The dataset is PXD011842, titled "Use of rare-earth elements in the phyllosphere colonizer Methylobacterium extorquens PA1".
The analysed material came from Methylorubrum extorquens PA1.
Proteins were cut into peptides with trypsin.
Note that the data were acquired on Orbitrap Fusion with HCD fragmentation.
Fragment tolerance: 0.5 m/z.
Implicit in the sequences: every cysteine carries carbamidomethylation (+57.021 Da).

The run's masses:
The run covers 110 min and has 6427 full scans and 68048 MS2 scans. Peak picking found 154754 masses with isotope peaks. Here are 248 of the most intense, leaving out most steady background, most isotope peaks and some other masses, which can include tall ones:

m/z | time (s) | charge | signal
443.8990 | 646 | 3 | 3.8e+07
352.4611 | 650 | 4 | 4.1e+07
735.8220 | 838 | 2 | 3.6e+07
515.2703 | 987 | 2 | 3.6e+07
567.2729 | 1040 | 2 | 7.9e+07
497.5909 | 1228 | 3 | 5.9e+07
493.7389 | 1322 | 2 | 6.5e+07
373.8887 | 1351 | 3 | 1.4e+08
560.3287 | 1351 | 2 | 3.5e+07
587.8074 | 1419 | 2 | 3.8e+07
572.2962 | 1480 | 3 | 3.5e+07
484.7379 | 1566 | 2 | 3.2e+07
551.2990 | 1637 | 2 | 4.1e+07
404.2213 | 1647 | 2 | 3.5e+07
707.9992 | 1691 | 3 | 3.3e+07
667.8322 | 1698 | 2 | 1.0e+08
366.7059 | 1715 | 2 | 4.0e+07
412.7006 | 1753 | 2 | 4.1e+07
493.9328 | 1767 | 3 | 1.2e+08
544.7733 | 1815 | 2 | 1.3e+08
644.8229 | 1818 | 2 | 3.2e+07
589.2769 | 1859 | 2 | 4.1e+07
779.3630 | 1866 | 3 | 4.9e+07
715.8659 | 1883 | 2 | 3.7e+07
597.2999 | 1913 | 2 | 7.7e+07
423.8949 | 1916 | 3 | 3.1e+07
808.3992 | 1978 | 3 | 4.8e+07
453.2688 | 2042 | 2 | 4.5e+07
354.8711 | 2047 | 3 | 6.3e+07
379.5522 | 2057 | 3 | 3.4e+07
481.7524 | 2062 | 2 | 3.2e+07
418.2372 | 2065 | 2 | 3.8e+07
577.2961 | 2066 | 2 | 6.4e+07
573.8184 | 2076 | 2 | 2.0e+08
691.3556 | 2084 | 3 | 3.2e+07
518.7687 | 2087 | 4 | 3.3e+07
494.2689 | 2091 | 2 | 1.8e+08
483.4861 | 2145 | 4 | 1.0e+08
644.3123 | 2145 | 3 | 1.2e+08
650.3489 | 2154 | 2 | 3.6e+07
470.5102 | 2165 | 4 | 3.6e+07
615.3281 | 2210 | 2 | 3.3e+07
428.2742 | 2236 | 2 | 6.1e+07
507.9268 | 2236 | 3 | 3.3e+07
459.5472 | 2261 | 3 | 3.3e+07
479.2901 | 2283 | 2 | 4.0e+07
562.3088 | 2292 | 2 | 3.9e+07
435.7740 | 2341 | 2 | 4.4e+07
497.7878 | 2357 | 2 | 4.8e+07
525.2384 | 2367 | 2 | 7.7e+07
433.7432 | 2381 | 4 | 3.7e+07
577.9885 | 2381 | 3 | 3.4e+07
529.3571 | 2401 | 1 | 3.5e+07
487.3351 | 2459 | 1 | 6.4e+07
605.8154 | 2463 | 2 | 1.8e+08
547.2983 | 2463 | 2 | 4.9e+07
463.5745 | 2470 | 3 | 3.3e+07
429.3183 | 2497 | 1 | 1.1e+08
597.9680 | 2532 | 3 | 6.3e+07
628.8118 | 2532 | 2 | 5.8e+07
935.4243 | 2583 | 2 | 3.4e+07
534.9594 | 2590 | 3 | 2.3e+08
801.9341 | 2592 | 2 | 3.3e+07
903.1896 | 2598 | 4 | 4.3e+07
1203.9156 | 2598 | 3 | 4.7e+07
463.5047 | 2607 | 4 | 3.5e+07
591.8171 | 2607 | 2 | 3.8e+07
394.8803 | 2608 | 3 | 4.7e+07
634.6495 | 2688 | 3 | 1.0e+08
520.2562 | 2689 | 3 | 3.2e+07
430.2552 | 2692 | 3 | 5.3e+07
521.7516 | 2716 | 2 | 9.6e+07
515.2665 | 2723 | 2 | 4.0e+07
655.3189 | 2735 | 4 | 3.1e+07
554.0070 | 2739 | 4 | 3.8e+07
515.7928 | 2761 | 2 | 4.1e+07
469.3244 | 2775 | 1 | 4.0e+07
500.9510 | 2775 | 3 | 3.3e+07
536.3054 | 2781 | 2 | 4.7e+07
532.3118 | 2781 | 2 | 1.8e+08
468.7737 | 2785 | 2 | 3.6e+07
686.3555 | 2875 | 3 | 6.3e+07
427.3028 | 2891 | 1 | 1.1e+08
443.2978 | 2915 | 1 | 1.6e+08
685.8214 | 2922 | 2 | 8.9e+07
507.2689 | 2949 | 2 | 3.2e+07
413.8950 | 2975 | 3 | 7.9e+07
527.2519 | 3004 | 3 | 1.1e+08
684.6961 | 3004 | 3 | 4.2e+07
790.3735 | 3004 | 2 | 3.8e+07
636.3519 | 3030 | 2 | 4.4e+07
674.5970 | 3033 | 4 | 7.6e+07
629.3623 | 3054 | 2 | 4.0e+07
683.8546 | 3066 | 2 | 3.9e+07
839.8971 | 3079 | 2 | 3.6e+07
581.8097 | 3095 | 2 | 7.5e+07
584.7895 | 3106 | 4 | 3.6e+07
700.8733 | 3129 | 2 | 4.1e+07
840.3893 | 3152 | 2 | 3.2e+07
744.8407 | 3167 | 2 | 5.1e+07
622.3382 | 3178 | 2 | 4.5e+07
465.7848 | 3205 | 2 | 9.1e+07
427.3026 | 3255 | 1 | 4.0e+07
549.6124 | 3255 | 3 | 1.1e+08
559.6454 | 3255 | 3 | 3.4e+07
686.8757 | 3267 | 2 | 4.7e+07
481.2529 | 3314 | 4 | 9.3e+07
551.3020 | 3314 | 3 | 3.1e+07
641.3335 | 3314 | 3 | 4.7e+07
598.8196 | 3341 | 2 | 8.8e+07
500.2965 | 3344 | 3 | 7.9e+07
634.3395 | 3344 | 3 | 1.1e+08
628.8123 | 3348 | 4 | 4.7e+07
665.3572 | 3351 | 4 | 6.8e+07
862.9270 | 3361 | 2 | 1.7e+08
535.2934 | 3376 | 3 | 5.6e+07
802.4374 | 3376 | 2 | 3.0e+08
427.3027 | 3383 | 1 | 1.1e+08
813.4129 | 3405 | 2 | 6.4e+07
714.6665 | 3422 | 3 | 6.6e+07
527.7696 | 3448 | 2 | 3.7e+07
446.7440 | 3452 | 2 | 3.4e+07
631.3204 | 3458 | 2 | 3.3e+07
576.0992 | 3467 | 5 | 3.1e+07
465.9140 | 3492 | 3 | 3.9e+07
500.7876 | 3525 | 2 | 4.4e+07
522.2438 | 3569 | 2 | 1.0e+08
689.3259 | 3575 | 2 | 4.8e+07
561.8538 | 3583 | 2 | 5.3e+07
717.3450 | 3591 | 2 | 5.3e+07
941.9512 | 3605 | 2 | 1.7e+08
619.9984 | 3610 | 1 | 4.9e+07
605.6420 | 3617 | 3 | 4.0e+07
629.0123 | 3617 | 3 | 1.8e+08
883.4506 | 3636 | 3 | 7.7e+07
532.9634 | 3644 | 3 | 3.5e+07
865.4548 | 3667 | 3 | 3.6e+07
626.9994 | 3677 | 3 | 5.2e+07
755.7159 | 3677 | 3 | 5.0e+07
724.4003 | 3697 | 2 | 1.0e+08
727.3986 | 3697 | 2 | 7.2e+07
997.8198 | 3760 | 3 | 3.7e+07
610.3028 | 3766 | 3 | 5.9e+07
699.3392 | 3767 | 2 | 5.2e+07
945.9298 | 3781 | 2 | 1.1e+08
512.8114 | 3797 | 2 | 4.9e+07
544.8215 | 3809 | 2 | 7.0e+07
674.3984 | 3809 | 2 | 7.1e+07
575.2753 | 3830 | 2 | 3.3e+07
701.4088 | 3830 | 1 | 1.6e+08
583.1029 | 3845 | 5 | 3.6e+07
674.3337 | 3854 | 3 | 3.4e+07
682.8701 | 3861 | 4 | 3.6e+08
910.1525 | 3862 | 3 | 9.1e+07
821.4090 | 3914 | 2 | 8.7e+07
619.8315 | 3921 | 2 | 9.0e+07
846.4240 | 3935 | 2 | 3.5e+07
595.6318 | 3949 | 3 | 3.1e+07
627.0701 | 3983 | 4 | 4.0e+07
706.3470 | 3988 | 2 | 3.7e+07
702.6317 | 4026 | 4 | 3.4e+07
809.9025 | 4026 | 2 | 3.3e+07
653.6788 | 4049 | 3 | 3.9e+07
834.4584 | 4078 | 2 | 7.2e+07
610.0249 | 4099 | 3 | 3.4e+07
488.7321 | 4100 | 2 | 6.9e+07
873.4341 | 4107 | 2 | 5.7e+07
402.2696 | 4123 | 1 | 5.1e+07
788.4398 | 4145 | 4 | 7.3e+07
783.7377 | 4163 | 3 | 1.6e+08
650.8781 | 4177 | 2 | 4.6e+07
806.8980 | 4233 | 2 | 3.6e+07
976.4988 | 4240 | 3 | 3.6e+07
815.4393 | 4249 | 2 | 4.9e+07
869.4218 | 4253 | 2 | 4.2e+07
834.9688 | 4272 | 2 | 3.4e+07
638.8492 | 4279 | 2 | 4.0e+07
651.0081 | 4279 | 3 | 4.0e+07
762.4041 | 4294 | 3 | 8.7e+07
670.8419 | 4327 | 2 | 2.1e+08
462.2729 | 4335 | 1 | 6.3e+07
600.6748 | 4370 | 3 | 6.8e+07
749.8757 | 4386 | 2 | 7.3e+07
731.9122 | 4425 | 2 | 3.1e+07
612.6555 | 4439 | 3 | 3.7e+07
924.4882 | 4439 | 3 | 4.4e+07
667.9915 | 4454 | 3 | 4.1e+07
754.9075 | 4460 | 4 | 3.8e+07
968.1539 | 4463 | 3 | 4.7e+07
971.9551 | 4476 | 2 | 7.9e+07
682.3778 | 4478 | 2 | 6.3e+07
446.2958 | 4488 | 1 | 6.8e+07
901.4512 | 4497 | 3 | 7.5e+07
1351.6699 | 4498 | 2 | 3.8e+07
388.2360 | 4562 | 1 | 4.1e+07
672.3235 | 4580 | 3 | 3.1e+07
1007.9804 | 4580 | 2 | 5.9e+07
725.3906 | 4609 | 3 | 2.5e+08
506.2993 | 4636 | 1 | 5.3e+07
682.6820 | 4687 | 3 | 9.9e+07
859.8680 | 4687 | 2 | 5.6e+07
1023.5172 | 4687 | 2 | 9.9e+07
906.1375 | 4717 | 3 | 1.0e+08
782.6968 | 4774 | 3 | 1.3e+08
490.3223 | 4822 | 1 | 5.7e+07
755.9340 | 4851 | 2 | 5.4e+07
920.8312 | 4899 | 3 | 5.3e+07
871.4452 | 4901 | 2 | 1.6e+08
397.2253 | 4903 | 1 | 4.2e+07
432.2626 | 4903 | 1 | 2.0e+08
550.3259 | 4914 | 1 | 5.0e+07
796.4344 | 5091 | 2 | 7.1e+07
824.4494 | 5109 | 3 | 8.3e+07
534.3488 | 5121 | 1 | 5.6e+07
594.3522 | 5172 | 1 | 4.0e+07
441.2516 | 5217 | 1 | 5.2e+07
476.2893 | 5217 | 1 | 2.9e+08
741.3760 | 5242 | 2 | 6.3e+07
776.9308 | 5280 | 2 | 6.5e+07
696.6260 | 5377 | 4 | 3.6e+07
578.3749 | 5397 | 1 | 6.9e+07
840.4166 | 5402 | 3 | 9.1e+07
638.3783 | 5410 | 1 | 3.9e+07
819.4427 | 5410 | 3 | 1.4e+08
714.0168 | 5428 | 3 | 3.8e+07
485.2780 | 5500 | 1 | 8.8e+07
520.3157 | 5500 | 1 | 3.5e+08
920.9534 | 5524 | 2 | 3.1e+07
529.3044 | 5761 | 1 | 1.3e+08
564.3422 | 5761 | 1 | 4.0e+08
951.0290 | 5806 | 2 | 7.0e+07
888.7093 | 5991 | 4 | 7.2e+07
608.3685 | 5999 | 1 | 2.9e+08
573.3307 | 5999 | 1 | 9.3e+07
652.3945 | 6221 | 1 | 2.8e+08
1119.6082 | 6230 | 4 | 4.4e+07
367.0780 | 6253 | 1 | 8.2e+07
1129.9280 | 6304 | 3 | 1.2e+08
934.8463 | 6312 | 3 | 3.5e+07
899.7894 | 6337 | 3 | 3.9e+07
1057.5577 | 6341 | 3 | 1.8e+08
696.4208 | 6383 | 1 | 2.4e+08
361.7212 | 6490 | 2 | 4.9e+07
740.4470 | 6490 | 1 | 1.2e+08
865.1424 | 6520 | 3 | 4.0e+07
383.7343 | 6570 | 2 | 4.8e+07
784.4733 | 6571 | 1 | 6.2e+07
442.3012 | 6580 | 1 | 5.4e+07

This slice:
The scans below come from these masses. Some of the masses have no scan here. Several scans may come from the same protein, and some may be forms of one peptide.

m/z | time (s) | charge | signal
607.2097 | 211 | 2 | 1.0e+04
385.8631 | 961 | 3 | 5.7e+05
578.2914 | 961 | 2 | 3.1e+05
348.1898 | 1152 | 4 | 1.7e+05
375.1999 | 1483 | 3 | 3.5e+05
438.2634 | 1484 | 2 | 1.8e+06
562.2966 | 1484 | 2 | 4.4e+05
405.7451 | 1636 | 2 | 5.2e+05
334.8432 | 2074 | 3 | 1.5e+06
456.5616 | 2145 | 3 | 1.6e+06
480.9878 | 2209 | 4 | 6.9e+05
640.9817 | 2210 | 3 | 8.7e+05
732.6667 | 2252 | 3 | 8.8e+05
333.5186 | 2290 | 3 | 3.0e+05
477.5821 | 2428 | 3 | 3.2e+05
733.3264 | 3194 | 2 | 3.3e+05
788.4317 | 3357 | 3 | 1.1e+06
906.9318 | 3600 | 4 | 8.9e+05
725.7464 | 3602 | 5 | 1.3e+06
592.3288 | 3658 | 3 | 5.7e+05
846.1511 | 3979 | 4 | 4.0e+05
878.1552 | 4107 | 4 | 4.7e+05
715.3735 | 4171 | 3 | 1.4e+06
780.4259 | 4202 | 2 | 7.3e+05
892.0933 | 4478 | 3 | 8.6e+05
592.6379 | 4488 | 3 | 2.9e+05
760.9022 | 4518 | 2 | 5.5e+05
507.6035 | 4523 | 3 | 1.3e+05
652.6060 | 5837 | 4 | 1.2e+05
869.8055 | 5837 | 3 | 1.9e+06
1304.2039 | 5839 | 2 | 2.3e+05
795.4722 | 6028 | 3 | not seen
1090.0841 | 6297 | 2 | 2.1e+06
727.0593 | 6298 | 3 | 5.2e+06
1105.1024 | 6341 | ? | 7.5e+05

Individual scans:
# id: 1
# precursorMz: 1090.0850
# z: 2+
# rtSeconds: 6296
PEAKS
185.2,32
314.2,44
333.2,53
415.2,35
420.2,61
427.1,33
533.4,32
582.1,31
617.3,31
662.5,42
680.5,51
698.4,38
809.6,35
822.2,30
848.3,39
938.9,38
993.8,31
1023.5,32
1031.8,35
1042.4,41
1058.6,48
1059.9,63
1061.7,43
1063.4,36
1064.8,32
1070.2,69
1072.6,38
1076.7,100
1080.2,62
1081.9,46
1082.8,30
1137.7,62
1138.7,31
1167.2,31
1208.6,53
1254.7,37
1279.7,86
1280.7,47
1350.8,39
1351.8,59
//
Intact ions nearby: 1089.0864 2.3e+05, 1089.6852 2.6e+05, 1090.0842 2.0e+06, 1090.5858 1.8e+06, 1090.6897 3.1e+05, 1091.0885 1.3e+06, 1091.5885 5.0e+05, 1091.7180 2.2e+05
Best match: VLTTETALAAANTLFELSGTR
Match probability: 0.99
Matched peaks: a2 = 185.2 | b3 = 314.2 | y3 = 333.2 | b4 = 415.2 | y4 = 420.2 | y5 = 533.4 | y6 = 662.5 | b7-H2O = 698.4 | y7 = 809.6 | y9 = 1023.5 | b11 = 1042.4 | y10 = 1137.7 | y10 isotope = 1138.7 | y11 = 1208.6 | y12 = 1279.7 | y12 isotope = 1280.7 | y13 = 1350.8

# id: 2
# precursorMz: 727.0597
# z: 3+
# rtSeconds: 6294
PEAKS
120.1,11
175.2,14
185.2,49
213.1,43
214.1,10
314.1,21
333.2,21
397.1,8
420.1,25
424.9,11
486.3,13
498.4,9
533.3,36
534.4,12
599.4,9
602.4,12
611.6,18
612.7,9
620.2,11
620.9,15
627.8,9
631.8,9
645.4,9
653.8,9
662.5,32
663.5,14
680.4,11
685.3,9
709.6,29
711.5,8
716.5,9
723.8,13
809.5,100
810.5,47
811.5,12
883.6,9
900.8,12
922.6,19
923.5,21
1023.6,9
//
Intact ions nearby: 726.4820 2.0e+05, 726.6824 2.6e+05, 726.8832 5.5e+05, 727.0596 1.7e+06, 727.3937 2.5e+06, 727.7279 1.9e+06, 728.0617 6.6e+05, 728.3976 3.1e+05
Same neutral mass as scan 1, in a different charge state and at about the same time. Recurring here: that scan's b3, y3, y4, y5, y6, y7 and y9.
Best match: VLTTETALAAANTLFELSGTR
Match probability: 0.99
Matched peaks: imm. F = 120.1 | y1 = 175.2 | a2 = 185.2 | b2 = 213.1 | b3 = 314.1 | y3 = 333.2 | y4 = 420.1 | b10 2+ = 486.3 | y5 = 533.3 | y5 isotope = 534.4 | b6 = 645.4 | y6 = 662.5 | y6 isotope = 663.5 | b7 = 716.5 | y7 = 809.5 | y7 isotope = 810.5 | y8 = 922.6 | y9 = 1023.6

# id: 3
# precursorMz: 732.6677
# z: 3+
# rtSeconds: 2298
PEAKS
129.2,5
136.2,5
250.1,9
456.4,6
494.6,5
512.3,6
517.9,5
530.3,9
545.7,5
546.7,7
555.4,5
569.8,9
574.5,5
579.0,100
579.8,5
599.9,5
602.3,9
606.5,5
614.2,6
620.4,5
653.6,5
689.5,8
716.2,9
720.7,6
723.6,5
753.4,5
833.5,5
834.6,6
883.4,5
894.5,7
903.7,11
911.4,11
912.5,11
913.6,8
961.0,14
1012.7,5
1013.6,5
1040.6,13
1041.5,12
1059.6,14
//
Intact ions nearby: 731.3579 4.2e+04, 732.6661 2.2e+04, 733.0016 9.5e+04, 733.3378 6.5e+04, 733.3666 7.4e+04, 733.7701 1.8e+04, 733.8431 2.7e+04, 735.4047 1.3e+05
Best match: FYRGDTGNEPPENLSDEAGK
Match probability: 0.90
Matched peaks: y1-H2O = 129.2 | imm. Y = 136.2 | b8 2+ = 456.4 | y10 2+ = 530.3 | y11 2+ = 579.0 | y6 = 606.5 | y8 = 833.5 | b8-NH3 = 894.5 | b8 = 911.4 | b9 = 1040.6 | y10 = 1059.6

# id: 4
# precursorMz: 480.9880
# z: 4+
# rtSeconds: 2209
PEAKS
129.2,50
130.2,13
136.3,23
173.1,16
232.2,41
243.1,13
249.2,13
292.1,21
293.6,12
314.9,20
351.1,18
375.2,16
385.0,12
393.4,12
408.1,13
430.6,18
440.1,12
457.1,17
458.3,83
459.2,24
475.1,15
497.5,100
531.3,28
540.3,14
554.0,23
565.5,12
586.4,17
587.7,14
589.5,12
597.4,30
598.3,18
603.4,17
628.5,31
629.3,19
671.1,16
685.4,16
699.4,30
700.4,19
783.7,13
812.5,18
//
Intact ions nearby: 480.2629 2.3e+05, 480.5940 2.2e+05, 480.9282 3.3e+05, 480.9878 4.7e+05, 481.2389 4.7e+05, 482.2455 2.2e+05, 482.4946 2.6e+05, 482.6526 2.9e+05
Best match: NGGKLEESLDEYKPEGR
Match probability: 0.99
Matched peaks: imm. Y = 136.3 | y2 = 232.2 | y6 2+ = 375.2 | y4 = 458.3 | y4 isotope = 459.2 | y8 2+ = 497.5 | y9 2+ = 554.0 | y5 = 586.4 | y10 2+ = 597.4

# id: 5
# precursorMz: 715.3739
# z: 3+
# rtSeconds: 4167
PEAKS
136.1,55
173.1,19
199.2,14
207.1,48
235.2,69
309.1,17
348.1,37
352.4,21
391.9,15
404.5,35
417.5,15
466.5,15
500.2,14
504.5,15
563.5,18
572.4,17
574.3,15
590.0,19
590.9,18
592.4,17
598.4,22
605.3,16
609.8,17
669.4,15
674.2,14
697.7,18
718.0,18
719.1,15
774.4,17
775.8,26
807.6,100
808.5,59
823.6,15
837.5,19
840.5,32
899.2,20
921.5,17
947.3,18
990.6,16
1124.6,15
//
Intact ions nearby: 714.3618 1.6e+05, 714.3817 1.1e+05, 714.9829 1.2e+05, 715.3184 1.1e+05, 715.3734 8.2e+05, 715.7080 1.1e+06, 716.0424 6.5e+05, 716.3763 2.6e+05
Best match: YAIIGNHALNGVNPPLHAWS
Match probability: 0.90
Matched peaks: imm. Y = 136.1 | a2 = 207.1 | b2 = 235.2 | b3 = 348.1 | y7 2+ = 404.5 | y4 = 500.2 | b13 2+ = 669.4 | b14 2+ = 718.0 | y7 = 807.6 | y7 isotope = 808.5 | b8 = 840.5 | y17 2+ = 899.2 | y8 = 921.5 | b11 = 1124.6

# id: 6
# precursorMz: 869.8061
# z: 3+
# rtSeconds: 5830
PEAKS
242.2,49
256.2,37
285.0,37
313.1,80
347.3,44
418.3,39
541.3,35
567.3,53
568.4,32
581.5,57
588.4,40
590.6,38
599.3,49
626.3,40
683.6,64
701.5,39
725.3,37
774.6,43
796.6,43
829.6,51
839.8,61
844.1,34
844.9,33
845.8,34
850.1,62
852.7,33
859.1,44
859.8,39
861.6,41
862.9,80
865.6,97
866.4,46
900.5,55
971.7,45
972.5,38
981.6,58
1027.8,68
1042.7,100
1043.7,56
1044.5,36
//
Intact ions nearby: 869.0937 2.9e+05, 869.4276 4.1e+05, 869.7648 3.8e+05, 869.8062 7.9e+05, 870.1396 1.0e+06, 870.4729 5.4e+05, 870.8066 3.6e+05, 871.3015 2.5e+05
Best match: AGLAIDAALANPTAESVAAAQIAVAEAK
Match probability: 0.99
Matched peaks: b3 = 242.2 | y3 = 347.3 | y4 = 418.3 | b6 = 541.3 | y6 = 588.4 | b14 2+ = 626.3 | b8 = 683.6 | y7 = 701.5 | b9 = 796.6 | y8 = 829.6 | y9 = 900.5 | y10 = 971.7 | b11 = 981.6 | y11 = 1042.7 | y11 isotope = 1043.7

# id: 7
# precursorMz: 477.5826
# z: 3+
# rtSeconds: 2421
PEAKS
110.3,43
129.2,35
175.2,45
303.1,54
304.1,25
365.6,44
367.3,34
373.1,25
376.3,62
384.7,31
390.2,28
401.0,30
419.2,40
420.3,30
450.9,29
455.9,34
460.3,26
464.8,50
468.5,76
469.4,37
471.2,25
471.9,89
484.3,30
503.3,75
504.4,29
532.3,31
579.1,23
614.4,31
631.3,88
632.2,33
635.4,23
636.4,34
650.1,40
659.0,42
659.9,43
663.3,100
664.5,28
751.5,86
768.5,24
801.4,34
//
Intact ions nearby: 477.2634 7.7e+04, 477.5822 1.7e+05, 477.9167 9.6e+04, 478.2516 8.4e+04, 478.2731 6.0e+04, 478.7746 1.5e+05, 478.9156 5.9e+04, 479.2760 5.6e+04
Best match: RFDLMHQINTR
Match probability: 0.99
Matched peaks: imm. H = 110.3 | a1 = 129.2 | y1 = 175.2 | y6 2+ = 384.7 | y3 = 390.2 | b6 2+ = 401.0 | b3 = 419.2 | b7 2+ = 464.8 | parent-H2O 3+ = 471.9 | y4 = 503.3 | y4 isotope = 504.4 | b4 = 532.3 | y5 = 631.3 | y5 isotope = 632.2 | b5 = 663.3 | b5 isotope = 664.5 | y6 = 768.5

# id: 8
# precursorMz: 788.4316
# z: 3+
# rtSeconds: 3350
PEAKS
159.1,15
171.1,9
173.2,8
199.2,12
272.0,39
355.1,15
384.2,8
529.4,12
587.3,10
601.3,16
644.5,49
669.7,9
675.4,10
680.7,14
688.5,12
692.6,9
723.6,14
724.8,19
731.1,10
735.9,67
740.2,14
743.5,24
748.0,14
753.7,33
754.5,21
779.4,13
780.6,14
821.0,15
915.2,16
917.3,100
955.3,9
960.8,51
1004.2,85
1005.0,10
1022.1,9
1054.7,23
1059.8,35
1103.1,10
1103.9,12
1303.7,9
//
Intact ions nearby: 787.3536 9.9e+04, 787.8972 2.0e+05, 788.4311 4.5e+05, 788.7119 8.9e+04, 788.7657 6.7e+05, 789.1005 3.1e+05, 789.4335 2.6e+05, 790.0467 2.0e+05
Best match: ASPTSSPQIRPGGTLGIVGGGQLGR
Match probability: 0.99
Matched peaks: b2 = 159.1 | y3 2+ = 173.2 | y6 = 587.3 | y7 = 644.5 | b14 2+ = 669.7 | y23 3+ = 735.9 | y8 = 743.5 | y16 2+ = 748.0 | b16 2+ = 754.5 | y19 2+ = 917.3 | y20 2+ = 960.8 | y21 2+ = 1004.2 | y22 2+ = 1054.7 | y23 2+ = 1103.1

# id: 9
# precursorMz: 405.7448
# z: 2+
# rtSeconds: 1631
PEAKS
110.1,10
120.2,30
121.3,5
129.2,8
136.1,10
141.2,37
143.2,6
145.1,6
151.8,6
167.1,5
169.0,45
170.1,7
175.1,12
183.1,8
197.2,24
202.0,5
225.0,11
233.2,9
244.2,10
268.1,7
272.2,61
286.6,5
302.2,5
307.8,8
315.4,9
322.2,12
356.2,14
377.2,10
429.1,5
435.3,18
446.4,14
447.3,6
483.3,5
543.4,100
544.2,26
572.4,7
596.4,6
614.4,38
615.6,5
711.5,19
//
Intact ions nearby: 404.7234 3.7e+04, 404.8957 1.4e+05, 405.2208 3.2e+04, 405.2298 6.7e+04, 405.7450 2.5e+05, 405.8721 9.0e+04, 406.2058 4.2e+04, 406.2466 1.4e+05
Best match: VPAPGLTR
Match probability: 0.99
Matched peaks: a2 = 169.0 | y1 = 175.1 | b2 = 197.2 | b3 = 268.1 | y5 2+ = 272.2 | y6 2+ = 307.8 | y7 2+ = 356.2 | y4 = 446.4 | y5 = 543.4 | y5 isotope = 544.2 | y6-H2O = 596.4 | y6 = 614.4 | y6 isotope = 615.6 | y7 = 711.5

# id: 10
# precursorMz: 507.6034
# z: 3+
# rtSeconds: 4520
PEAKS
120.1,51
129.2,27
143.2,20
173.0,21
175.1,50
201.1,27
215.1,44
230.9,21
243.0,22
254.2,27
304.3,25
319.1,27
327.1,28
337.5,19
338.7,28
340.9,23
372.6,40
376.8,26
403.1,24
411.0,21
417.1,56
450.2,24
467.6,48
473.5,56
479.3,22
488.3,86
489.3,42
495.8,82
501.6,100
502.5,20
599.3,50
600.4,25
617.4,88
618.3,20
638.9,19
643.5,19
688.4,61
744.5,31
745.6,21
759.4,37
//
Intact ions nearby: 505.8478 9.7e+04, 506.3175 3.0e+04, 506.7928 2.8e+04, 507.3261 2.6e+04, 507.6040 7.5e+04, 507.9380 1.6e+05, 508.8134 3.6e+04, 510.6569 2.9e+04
Best match: LEGTIFTAAEAIER
Match probability: 0.99
Matched peaks: imm. F = 120.1 | y1 = 175.1 | a2 = 215.1 | y2 = 304.3 | b8 2+ or y3 = 417.1 | y4 = 488.3 | parent-H2O 3+ = 501.6 | y5 = 617.4 | y5 isotope = 618.3 | y6 = 688.4 | y7 = 759.4

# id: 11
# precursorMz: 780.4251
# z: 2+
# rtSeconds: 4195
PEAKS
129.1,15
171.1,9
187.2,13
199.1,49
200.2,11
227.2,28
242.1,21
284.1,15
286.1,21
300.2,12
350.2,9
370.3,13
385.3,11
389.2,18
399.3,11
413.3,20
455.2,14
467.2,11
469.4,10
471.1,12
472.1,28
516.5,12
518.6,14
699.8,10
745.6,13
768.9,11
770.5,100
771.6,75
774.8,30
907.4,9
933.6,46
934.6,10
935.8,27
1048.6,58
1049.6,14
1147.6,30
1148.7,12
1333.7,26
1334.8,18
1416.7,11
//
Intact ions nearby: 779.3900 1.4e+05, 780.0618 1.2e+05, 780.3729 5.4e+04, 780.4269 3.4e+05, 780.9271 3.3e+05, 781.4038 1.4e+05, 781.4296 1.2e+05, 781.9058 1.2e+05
Best match: LLGEVDYPNAVTLR
Match probability: 0.99
Matched peaks: a2 = 199.1 | b2 = 227.2 | b3 = 284.1 | a4 = 385.3 | y3 = 389.2 | b4 = 413.3 | y8 2+ = 467.2 | y7 = 770.5 | y8 = 933.6 | y8 isotope = 934.6 | y9 = 1048.6 | y9 isotope = 1049.6 | y10 = 1147.6 | y10 isotope = 1148.7 | y12 = 1333.7 | y12 isotope = 1334.8

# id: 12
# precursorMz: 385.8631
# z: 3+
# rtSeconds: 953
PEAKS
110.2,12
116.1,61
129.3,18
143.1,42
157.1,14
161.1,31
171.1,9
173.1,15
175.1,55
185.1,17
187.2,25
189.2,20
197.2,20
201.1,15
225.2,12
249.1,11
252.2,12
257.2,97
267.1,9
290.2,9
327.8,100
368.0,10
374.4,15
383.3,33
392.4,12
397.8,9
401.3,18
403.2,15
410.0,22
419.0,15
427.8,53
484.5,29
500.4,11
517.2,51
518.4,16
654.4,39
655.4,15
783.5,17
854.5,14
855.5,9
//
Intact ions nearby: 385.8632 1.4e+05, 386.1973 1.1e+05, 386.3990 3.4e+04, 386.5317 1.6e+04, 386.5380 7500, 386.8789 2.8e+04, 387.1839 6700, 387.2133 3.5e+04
Best match: STLAEHNLDR
Match probability: 0.99
Matched peaks: imm. H = 110.2 | y1-H2O = 157.1 | a2 = 161.1 | b2-H2O = 171.1 | y1 = 175.1 | b2 = 189.2 | y2 = 290.2 | y5 2+ = 327.8 | y6 2+ = 392.4 | y3 = 403.2 | y7 2+ = 427.8 | y8 2+ = 484.5 | y4-NH3 = 500.4 | y4 = 517.2 | y4 isotope = 518.4 | y5 = 654.4 | y5 isotope = 655.4 | y6 = 783.5 | y7 = 854.5 | y7 isotope = 855.5

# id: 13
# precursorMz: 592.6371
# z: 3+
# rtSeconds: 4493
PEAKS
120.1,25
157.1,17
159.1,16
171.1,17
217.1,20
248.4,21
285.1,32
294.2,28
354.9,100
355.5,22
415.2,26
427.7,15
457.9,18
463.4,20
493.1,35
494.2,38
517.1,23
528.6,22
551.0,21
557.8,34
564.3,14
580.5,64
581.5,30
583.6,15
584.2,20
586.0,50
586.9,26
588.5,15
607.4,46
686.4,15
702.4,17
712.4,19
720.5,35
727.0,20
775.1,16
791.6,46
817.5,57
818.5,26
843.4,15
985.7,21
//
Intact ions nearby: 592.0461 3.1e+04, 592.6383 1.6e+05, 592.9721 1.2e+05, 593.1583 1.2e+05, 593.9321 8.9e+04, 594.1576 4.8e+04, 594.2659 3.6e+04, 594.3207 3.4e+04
Best match: MIREGDDPAALLAEFK
Match probability: 0.99
Matched peaks: imm. F = 120.1 | a2 = 217.1 | y2 = 294.2 | b8 2+ = 457.9 | b9 2+ = 493.1 | y4 = 494.2 | y5 = 607.4 | b6 = 702.4 | y6 = 720.5 | y7 = 791.6 | b7 = 817.5 | b7 isotope = 818.5

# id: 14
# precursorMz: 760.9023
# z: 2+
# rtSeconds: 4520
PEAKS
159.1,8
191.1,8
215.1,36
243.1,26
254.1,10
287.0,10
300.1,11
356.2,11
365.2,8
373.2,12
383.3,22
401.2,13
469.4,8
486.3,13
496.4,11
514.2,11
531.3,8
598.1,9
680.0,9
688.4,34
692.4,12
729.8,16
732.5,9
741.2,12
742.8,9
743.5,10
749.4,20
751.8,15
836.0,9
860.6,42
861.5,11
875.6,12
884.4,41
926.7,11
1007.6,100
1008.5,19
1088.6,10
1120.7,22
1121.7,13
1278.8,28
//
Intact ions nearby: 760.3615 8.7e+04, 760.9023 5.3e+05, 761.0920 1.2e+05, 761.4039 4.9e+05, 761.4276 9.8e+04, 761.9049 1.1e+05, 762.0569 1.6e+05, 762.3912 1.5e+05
Best match: LEGTIFTAAEAIER
Match probability: 0.90
Matched peaks: a2 = 215.1 | b2 = 243.1 | b3 = 300.1 | a4 = 373.2 | b4-H2O = 383.3 | b4 = 401.2 | a5 = 486.3 | b5-H2O = 496.4 | b5 = 514.2 | y6 = 688.4 | parent-H2O 2+ = 751.8 | y8 = 860.6 | y8 isotope = 861.5 | y9 = 1007.6 | y9 isotope = 1008.5 | y10 = 1120.7 | y10 isotope = 1121.7 | y12 = 1278.8

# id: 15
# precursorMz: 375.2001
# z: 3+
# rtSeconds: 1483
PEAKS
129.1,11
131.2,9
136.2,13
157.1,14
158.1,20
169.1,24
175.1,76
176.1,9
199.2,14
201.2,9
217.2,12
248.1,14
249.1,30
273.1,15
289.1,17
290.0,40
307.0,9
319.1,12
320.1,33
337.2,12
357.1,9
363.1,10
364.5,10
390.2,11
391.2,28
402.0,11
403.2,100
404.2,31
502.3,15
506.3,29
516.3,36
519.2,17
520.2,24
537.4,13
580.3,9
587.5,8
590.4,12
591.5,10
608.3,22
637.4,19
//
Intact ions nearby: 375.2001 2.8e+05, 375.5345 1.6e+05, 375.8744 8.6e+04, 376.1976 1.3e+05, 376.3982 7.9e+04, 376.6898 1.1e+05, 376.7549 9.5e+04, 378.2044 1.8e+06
Best match: QHAAEALLDR
Match probability: 0.99
Matched peaks: y1-H2O = 157.1 | y1-NH3 = 158.1 | b3 2+ = 169.1 | y1 = 175.1 | b2-NH3 = 249.1 | y2-NH3 = 273.1 | y2 = 290.0 | b3-H2O = 319.1 | b3 = 337.2 | b4-H2O = 390.2 | y3 = 403.2 | y3 isotope = 404.2 | y4 = 516.3 | b5-H2O = 519.2 | y5 = 587.5 | b6 = 608.3

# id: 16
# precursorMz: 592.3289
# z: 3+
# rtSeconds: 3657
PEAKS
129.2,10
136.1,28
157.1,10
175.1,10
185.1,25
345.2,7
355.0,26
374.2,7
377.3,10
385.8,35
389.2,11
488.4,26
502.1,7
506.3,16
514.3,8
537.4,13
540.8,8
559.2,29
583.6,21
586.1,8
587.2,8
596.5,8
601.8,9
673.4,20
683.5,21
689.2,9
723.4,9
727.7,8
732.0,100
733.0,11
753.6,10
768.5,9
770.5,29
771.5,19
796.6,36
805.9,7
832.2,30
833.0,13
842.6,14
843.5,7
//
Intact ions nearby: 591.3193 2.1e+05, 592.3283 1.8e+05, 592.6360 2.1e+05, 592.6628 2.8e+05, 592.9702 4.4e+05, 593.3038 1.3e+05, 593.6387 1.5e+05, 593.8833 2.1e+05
Best match: SKLLGEVDYPNAVTLR
Match probability: 0.99
Matched peaks: imm. Y = 136.1 | y1-H2O = 157.1 | y1 = 175.1 | y7 2+ = 385.8 | y3 = 389.2 | y4 = 488.4 | y5 = 559.2 | y6 = 673.4 | y7 = 770.5 | y7 isotope = 771.5 | b8 = 842.6 | b8 isotope = 843.5

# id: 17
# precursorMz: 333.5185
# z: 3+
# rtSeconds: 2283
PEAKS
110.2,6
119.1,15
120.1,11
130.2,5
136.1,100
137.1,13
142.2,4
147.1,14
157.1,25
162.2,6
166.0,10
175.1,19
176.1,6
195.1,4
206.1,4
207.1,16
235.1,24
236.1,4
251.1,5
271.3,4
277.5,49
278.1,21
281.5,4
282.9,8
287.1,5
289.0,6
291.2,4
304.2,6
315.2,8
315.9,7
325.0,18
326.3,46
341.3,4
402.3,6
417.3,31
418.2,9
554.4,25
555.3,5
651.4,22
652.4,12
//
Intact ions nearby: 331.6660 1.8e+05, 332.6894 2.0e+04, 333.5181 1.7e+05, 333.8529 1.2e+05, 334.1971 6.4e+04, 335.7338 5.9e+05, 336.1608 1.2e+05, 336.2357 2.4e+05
Best match: YAIPHLER
Match probability: 0.99
Matched peaks: imm. H = 110.2 | imm. Y = 136.1 | y1-H2O = 157.1 | y1 = 175.1 | a2 = 207.1 | b2 = 235.1 | y4 2+ = 277.5 | b5-H2O 2+ = 282.9 | y2-NH3 = 287.1 | y2 = 304.2 | y5 2+ = 326.3 | y3 = 417.3 | y4 = 554.4 | y4 isotope = 555.3 | y5 = 651.4 | y5 isotope = 652.4

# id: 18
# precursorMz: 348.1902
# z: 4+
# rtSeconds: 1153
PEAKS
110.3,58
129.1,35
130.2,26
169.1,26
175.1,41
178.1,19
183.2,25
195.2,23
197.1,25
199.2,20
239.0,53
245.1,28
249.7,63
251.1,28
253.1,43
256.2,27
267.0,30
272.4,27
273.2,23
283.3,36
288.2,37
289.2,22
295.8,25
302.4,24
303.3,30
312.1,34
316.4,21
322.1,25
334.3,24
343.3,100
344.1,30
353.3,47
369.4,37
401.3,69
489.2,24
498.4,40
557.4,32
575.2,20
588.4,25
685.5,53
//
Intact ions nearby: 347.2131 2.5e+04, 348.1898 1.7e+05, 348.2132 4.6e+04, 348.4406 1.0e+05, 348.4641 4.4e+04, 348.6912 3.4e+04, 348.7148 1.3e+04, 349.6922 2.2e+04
Best match: THTLHDPVRWK
Match probability: 0.80
Matched peaks: imm. H = 110.3 | y1-H2O = 129.1 | b2 = 239.0 | y3 2+ = 245.1 | b5 2+ = 295.8 | a3 = 312.1 | b3-H2O = 322.1 | y5 2+ = 343.3 | b6 2+ = 353.3 | y3 = 489.2 | y4 = 588.4 | y5 = 685.5

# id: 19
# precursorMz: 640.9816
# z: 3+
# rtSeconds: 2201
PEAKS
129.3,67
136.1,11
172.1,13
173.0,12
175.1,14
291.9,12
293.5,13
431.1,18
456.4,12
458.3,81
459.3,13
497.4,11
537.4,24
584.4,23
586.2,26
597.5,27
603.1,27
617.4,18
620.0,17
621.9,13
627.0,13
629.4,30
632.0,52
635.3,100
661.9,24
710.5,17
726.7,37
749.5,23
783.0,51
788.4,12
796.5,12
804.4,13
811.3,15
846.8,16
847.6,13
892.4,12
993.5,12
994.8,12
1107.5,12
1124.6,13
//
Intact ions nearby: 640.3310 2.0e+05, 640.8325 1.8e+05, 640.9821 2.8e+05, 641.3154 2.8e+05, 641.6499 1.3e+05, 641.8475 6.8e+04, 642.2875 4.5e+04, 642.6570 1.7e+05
Same neutral mass as scan 4, in a different charge state and at about the same time. Shared peaks include scan 4's y4, y5, y8 2+ and y10 2+.
Best match: NGGKLEESLDEYKPEGR
Match probability: 0.99
Matched peaks: imm. Y = 136.1 | b2 = 172.1 | y1 = 175.1 | y4 = 458.3 | y4 isotope = 459.3 | y8 2+ = 497.4 | y5 = 586.2 | y10 2+ = 597.5 | y16 3+ = 603.1 | parent-H2O 3+ = 635.3 | y11 2+ = 661.9 | b7-H2O = 710.5 | y12 2+ = 726.7 | y6 = 749.5 | y13 2+ = 783.0 | y14 2+ = 846.8 | y8 = 993.5

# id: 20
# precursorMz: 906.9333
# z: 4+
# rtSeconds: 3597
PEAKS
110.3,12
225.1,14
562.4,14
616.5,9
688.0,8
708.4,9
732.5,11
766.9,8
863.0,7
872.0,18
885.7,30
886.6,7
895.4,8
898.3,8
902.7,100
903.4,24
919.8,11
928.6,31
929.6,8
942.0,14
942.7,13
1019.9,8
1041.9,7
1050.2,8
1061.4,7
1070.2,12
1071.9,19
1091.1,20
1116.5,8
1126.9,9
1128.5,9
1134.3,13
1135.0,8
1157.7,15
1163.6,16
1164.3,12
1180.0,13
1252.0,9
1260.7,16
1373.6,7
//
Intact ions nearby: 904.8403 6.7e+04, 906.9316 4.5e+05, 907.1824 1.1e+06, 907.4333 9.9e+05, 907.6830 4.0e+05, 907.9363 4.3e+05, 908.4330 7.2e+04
Best match: HSMGPGAQGKGDGSGAMTDLPEGILGENEVLSNRDK
Match probability: 0.90
Matched peaks: b2 = 225.1 | b12 2+ = 562.4 | y6 = 732.5 | b19-H2O 2+ = 863.0 | b19 2+ = 872.0 | y16 2+ = 885.7 | parent-H2O 4+ = 902.7 | b20-H2O 2+ = 919.8 | b20 2+ = 928.6 | y17 2+ = 942.0 | y19 2+ = 1050.2 | b23 2+ or b33 3+ = 1070.2 | y32 3+ = 1071.9 | b24 2+ = 1126.9 | y34 3+ = 1134.3 | b13-NH3 or y35 3+ = 1163.6 | y22 2+ = 1180.0 | y24 2+ = 1252.0 | y11 = 1260.7 | y12 = 1373.6

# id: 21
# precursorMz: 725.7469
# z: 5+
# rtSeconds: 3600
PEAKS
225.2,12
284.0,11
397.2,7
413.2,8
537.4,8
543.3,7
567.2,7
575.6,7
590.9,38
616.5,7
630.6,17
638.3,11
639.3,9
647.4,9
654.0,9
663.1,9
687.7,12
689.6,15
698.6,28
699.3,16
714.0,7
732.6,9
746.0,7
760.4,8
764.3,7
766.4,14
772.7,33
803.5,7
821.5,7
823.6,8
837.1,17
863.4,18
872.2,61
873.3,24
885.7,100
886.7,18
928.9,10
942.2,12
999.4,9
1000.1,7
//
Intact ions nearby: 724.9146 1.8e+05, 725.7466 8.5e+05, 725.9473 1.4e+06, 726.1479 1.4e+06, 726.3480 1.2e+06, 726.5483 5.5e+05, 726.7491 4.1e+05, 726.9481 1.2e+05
The same neutral mass as scan 20, at another charge and at about the same time. The peaks in common include scan 20's b2, b19 2+, y6, y16 2+ and y17 2+.
Best match: HSMGPGAQGKGDGSGAMTDLPEGILGENEVLSNRDK
Match probability: 0.99
Matched peaks: b2 = 225.2 | b4 = 413.2 | b6 = 567.2 | b13 2+ = 590.9 | b7 = 638.3 | b15 2+ = 663.1 | y12 2+ = 687.7 | b16 2+ = 698.6 | b23 3+ = 714.0 | y6 = 732.6 | b8 = 766.4 | y14 2+ = 772.7 | b9 = 823.6 | y15 2+ = 837.1 | b19 2+ = 872.2 | y16 2+ = 885.7 | y17 2+ = 942.2 | y18 2+ = 999.4

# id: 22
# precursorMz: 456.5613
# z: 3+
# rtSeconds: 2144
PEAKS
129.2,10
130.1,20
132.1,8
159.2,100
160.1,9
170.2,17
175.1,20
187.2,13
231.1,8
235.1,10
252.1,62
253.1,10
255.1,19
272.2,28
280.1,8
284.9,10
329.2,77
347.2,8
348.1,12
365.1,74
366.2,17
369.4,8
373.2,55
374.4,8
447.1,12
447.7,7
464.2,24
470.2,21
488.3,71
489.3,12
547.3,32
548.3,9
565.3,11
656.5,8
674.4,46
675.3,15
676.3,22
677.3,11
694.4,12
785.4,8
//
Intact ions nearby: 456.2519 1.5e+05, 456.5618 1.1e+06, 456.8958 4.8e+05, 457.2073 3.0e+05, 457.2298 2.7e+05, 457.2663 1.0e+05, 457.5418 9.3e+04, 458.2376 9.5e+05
Best match: no confident match

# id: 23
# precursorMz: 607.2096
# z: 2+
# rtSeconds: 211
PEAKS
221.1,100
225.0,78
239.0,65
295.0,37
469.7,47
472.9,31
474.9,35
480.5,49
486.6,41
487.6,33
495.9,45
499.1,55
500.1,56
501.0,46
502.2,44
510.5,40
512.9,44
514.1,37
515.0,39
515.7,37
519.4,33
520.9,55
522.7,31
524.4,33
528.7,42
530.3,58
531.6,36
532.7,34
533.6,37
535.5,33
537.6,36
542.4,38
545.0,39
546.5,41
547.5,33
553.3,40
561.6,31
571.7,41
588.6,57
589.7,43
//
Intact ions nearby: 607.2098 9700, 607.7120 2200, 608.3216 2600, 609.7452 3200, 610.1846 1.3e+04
Best match: none found

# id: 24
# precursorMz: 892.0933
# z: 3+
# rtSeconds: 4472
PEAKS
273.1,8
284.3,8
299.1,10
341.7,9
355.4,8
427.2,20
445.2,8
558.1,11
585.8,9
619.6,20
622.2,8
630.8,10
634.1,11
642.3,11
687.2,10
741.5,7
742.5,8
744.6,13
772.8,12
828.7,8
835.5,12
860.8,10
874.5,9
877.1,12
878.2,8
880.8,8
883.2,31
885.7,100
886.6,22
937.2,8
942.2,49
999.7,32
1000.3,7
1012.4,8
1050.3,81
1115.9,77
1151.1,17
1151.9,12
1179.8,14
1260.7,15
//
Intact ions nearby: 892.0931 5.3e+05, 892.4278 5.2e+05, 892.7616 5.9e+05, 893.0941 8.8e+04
Compared with scan 21, the neutral mass is about 950.44 Da lighter. The peaks in common include scan 21's y14 2+, y16 2+, y17 2+ and y18 2+.
Best match: GDGSGAMTDLPEGILGENEVLSNRDK
Match probability: 0.90
Matched peaks: b4-H2O = 299.1 | b6-H2O = 427.2 | b6 = 445.2 | b7-H2O = 558.1 | b13-H2O 2+ = 585.8 | y11 2+ = 630.8 | b14-H2O 2+ = 642.3 | y14 2+ = 772.8 | y16 2+ = 885.7 | y17 2+ = 942.2 | y18 2+ = 999.7 | y19 2+ = 1050.3 | y20 2+ = 1115.9 | y21 2+ = 1151.1 | y22 2+ = 1179.8 | y11 = 1260.7

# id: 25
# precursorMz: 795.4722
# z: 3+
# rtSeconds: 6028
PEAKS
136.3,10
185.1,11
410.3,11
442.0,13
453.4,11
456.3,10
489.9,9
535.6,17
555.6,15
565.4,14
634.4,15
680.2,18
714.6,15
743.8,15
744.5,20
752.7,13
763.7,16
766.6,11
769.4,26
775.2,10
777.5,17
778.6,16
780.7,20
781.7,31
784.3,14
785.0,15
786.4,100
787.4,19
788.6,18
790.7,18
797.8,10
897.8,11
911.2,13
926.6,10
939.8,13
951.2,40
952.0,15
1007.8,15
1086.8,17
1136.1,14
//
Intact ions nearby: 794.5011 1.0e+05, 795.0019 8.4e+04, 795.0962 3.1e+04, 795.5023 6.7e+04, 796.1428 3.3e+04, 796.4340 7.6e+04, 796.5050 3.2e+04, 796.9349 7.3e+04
Best match: VIASLPLGIEGVLDAGLPARLPGR
Match probability: 0.60
Matched peaks: a2 = 185.1 | a5 = 456.3 | b16-H2O 2+ = 744.5 | y7 = 766.6 | y19 2+ = 951.2 | y20 2+ or y10 = 1007.8 | y22 2+ = 1086.8

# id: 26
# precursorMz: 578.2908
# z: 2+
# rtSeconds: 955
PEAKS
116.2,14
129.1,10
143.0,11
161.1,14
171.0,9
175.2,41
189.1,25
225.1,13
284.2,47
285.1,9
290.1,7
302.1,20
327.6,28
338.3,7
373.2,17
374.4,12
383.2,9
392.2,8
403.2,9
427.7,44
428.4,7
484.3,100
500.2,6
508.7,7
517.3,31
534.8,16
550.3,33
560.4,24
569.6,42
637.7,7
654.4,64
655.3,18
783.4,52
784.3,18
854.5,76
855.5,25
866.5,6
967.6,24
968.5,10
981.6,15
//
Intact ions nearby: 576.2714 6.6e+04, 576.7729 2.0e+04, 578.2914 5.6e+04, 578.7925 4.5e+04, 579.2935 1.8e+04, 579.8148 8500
Same neutral mass as scan 12, in a different charge state and at about the same time. The peaks in common include scan 12's y3, y4, y5, y5 2+, y6, y6 2+, y7 and y7 2+.
Best match: STLAEHNLDR
Match probability: 0.99
Matched peaks: a2 = 161.1 | b2-H2O = 171.0 | y1 = 175.2 | b2 = 189.1 | b3-H2O = 284.2 | y2 = 290.1 | b3 = 302.1 | y5 2+ = 327.6 | b4 = 373.2 | y6-H2O 2+ = 383.2 | y6 2+ = 392.2 | y3 = 403.2 | y7 2+ = 427.7 | y8 2+ or b5-H2O = 484.3 | y4-NH3 = 500.2 | y4 = 517.3 | y9 2+ = 534.8 | parent-H2O 2+ = 569.6 | y5 = 654.4 | y5 isotope = 655.3 | y6 = 783.4 | y6 isotope = 784.3 | y7 = 854.5 | y7 isotope = 855.5 | b8 = 866.5 | y8 = 967.6 | y8 isotope = 968.5 | b9 = 981.6

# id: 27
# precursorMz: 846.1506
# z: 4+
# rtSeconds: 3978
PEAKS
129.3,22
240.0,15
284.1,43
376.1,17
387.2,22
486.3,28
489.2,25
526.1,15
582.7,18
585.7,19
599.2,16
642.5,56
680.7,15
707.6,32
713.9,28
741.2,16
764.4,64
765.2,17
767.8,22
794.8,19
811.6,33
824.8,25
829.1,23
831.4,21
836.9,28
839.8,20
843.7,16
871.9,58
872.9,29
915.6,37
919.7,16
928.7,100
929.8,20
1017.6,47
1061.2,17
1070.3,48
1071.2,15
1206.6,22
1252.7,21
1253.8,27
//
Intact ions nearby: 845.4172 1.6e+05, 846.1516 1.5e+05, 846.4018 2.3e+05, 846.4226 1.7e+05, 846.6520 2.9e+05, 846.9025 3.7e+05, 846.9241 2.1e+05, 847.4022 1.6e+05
Against scan 21, this peptide measures about 243.12 Da lighter. Recurring here: scan 21's b19 2+ and b23 3+. Shifted by that mass: scan 21's y6 to 489.2 (y4 here).
Best match: HSMGPGAQGKGDGSGAMTDLPEGILGENEVLSNR
Match probability: 0.90
Matched peaks: b6 2+ = 284.1 | y3 = 376.1 | y4 = 489.2 | b23 3+ = 713.9 | y7 = 831.4 | b19 2+ = 871.9 | y27 3+ = 915.6 | y17 2+ or b20 2+ = 928.7 | y9 = 1017.6 | b23-H2O 2+ = 1061.2 | b23 2+ = 1070.3

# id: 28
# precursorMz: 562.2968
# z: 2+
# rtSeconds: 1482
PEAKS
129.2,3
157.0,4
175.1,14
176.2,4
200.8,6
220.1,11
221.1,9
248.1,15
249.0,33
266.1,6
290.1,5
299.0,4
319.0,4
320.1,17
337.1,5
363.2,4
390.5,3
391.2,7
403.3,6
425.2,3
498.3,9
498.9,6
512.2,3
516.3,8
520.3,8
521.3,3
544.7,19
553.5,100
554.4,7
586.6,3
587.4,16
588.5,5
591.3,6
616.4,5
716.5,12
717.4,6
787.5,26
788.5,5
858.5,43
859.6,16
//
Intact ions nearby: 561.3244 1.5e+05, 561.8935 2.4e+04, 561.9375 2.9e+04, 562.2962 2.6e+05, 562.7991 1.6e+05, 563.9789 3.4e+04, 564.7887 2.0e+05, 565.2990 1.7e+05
Same neutral mass as scan 15, in a different charge state and at about the same time. Shared peaks include that scan's b3, y1, y2, y3, y4 and y5.
Best match: QHAAEALLDR
Match probability: 0.99
Matched peaks: y1-H2O = 157.0 | y1 = 175.1 | b2-H2O = 248.1 | b2-NH3 = 249.0 | b2 = 266.1 | y2 = 290.1 | b3-NH3 = 320.1 | b3 = 337.1 | b4-NH3 = 391.2 | y3 = 403.3 | y9 2+ or y4-H2O = 498.3 | y4 = 516.3 | b5-NH3 = 520.3 | b5-NH3 isotope = 521.3 | parent-H2O 2+ = 553.5 | y5 = 587.4 | y5 isotope = 588.5 | b6-NH3 = 591.3 | y6 = 716.5 | y6 isotope = 717.4 | y7 = 787.5 | y7 isotope = 788.5 | y8 = 858.5 | y8 isotope = 859.6

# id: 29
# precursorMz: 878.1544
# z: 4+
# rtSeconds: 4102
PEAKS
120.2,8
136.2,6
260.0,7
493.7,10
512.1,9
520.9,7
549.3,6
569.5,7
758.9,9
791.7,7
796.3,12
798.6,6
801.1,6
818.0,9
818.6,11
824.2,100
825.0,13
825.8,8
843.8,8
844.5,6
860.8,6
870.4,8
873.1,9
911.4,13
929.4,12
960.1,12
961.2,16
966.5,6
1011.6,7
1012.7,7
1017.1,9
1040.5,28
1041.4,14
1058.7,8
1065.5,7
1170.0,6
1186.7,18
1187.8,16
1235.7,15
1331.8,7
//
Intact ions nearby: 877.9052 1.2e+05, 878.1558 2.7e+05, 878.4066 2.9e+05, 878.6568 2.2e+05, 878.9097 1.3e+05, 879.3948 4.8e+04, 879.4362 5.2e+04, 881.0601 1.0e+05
Best match: FYRGDTGNEPPENLSDEAGKAAMNTYFSEGLK with an M+1 precursor
Match probability: 0.70
Close rivals: FYRGDTGNEPPEN[Deamidated]LSDEAGKAAMNTYFSEGLK (0.15)
Matched peaks for the leading candidate: imm. Y = 136.2 | b9-H2O 2+ = 512.1 | b10 2+ = 569.5 | y14 2+ = 758.9 | y22 3+ = 791.7 | b14 2+ = 796.3 | b23 3+ or y23-H2O 3+ = 818.0 | y23 3+ = 824.2 | b8 = 911.4 | y18 2+ = 960.1 | a9 = 1012.7 | b9 = 1040.5 | b9 isotope = 1041.4 | y9 = 1058.7 | y22 2+ = 1186.7 | y12 = 1331.8

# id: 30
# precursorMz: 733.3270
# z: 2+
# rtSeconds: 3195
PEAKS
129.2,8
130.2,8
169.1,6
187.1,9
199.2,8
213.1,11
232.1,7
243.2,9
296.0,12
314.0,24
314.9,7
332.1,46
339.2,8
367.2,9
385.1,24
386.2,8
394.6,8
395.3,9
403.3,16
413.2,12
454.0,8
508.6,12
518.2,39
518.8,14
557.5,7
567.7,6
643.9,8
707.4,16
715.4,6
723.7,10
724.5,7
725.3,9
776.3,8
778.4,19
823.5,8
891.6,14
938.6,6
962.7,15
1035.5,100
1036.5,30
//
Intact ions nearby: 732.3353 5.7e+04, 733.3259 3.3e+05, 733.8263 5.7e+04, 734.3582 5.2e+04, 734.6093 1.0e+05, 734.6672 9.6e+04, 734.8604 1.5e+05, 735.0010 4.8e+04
Best match: ESDVPDAEDLYGR
Match probability: 0.99
Matched peaks: b2-H2O = 199.2 | y2 = 232.1 | b3-H2O = 314.0 | b3 = 332.1 | y3 = 395.3 | a4 or y7-H2O 2+ = 403.3 | b4-H2O = 413.2 | y4 = 508.6 | y9 2+ = 518.2 | y10 2+ = 567.7 | parent-H2O 2+ = 724.5 | y7 = 823.5 | y8 = 938.6 | y9 = 1035.5 | y9 isotope = 1036.5

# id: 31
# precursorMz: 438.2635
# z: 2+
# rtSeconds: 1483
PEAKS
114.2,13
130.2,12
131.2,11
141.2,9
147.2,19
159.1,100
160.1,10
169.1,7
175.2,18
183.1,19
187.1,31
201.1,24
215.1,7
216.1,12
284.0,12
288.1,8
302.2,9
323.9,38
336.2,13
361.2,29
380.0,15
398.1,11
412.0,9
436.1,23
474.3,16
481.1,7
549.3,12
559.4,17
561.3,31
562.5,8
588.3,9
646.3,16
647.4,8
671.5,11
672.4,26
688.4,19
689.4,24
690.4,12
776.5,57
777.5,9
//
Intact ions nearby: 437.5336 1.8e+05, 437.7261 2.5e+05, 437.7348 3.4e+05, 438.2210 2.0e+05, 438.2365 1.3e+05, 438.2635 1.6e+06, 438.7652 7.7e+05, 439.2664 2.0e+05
Best match: VSQSITIK
Match probability: 0.99
Matched peaks: y1 = 147.2 | a2 = 159.1 | b2-H2O = 169.1 | b2 = 187.1 | y3 = 361.2 | y4 = 474.3 | y5 = 561.3 | y5 isotope = 562.5 | y6 = 689.4 | y6 isotope = 690.4 | y7 = 776.5 | y7 isotope = 777.5

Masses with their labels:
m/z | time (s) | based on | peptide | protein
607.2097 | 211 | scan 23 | unassigned | -
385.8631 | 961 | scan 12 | STLAEHNLDR | Acyl-CoA dehydrogenase (A0A2N9AM92)
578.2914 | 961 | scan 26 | STLAEHNLDR | Acyl-CoA dehydrogenase (A0A2N9AM92)
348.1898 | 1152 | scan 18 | THTLHDPVRWK (uncertain) | Acyl-CoA dehydrogenase (A0A2N9AM92), if the peptide is right
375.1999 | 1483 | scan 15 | QHAAEALLDR | Acyl-CoA dehydrogenase (A0A2N9AM92)
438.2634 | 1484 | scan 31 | VSQSITIK | mxaD
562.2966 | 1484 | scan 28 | QHAAEALLDR | Acyl-CoA dehydrogenase (A0A2N9AM92)
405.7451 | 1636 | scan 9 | VPAPGLTR | purK
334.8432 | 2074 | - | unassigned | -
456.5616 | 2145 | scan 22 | unassigned | -
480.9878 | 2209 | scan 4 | NGGKLEESLDEYKPEGR | mxaD
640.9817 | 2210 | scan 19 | NGGKLEESLDEYKPEGR | mxaD
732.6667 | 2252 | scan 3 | FYRGDTGNEPPENLSDEAGK | mxaD
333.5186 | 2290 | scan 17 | YAIPHLER | a variant or close relative of NAD(P)-dependent oxidoreductase (A0AAX3WFI4)
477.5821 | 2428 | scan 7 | RFDLMHQINTR | NAD(P)-dependent oxidoreductase (A0AAX3WFI4)
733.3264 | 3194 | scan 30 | ESDVPDAEDLYGR | dTDP-4-dehydrorhamnose reductase (A0A2N9ALN2)
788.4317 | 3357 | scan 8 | ASPTSSPQIRPGGTLGIVGGGQLGR | purK
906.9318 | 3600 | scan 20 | HSMGPGAQGKGDGSGAMTDLPEGILGENEVLSNRDK | Uncharacterized protein (A0A2N9ALI9)
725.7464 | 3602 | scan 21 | HSMGPGAQGKGDGSGAMTDLPEGILGENEVLSNRDK | Uncharacterized protein (A0A2N9ALI9)
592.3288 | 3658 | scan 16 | SKLLGEVDYPNAVTLR | dTDP-4-dehydrorhamnose reductase (A0A2N9ALN2)
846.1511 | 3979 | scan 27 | HSMGPGAQGKGDGSGAMTDLPEGILGENEVLSNR | Uncharacterized protein (A0A2N9ALI9)
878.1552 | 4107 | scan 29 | FYRGDTGNEPPENLSDEAGKAAMNTYFSEGLK with an M+1 precursor (modification uncertain) | mxaD
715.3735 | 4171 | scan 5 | YAIIGNHALNGVNPPLHAWS | Acyl-CoA dehydrogenase (A0A2N9AM92)
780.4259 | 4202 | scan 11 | LLGEVDYPNAVTLR | dTDP-4-dehydrorhamnose reductase (A0A2N9ALN2)
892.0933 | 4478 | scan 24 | GDGSGAMTDLPEGILGENEVLSNRDK | Uncharacterized protein (A0A2N9ALI9)
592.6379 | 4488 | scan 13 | MIREGDDPAALLAEFK | purK
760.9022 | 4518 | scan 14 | LEGTIFTAAEAIER | NAD(P)-dependent oxidoreductase (A0AAX3WFI4)
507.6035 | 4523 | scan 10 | LEGTIFTAAEAIER | NAD(P)-dependent oxidoreductase (A0AAX3WFI4)
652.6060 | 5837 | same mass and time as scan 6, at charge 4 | AGLAIDAALANPTAESVAAAQIAVAEAK | Acyl-CoA dehydrogenase (A0A2N9AM92)
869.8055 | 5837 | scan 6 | AGLAIDAALANPTAESVAAAQIAVAEAK | Acyl-CoA dehydrogenase (A0A2N9AM92)
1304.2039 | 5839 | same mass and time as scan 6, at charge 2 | AGLAIDAALANPTAESVAAAQIAVAEAK | Acyl-CoA dehydrogenase (A0A2N9AM92)
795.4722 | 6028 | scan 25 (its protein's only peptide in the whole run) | VIASLPLGIEGVLDAGLPARLPGR (uncertain) | lnt, if the peptide is right (rests on one peptide)
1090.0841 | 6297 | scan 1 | VLTTETALAAANTLFELSGTR | Acyl-CoA dehydrogenase (A0A2N9AM92)
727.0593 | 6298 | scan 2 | VLTTETALAAANTLFELSGTR | Acyl-CoA dehydrogenase (A0A2N9AM92)
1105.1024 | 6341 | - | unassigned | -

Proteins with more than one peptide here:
- Scans 1, 2, 5, 6, 12, 15, 26 and 28: 5 peptides of Acyl-CoA dehydrogenase (TK0001_1882, A0A2N9AM92, Methylorubrum extorquens). These scans cover residues 314-382 and 400-419 of its 419 residues. Scan 18 may belong here too.
- Scans 3, 4, 19, 29 and 31: 4 peptides of MxaD protein (mxaD, Q49142, Methylorubrum extorquens). These scans cover residues 27-34, 77-93 and 133-164 of its 176 residues.
- Scans 7, 10, 14 and 17: 3 peptides of NAD(P)-dependent oxidoreductase (KEC54_20375, A0AAX3WFI4, Methylorubrum extorquens) or of its close relatives.
- Scans 8, 9 and 13: 3 peptides of N5-carboxyaminoimidazole ribonucleotide synthase (purK, A0AAX3WKE8, Methylorubrum extorquens). These scans cover residues 2-26, 165-180 and 228-235 of its 370 residues.
- Scans 11, 16 and 30: 3 peptides of dTDP-4-dehydrorhamnose reductase (TK0001_1611, A0A2N9ALN2, Methylorubrum extorquens). These scans cover residues 121-149 of its 281 residues.
- Scans 20, 21, 24 and 27: 3 peptides of Uncharacterized protein (TK0001_1561, A0A2N9ALI9, Methylorubrum extorquens). These scans cover residues 7-42 of its 149 residues.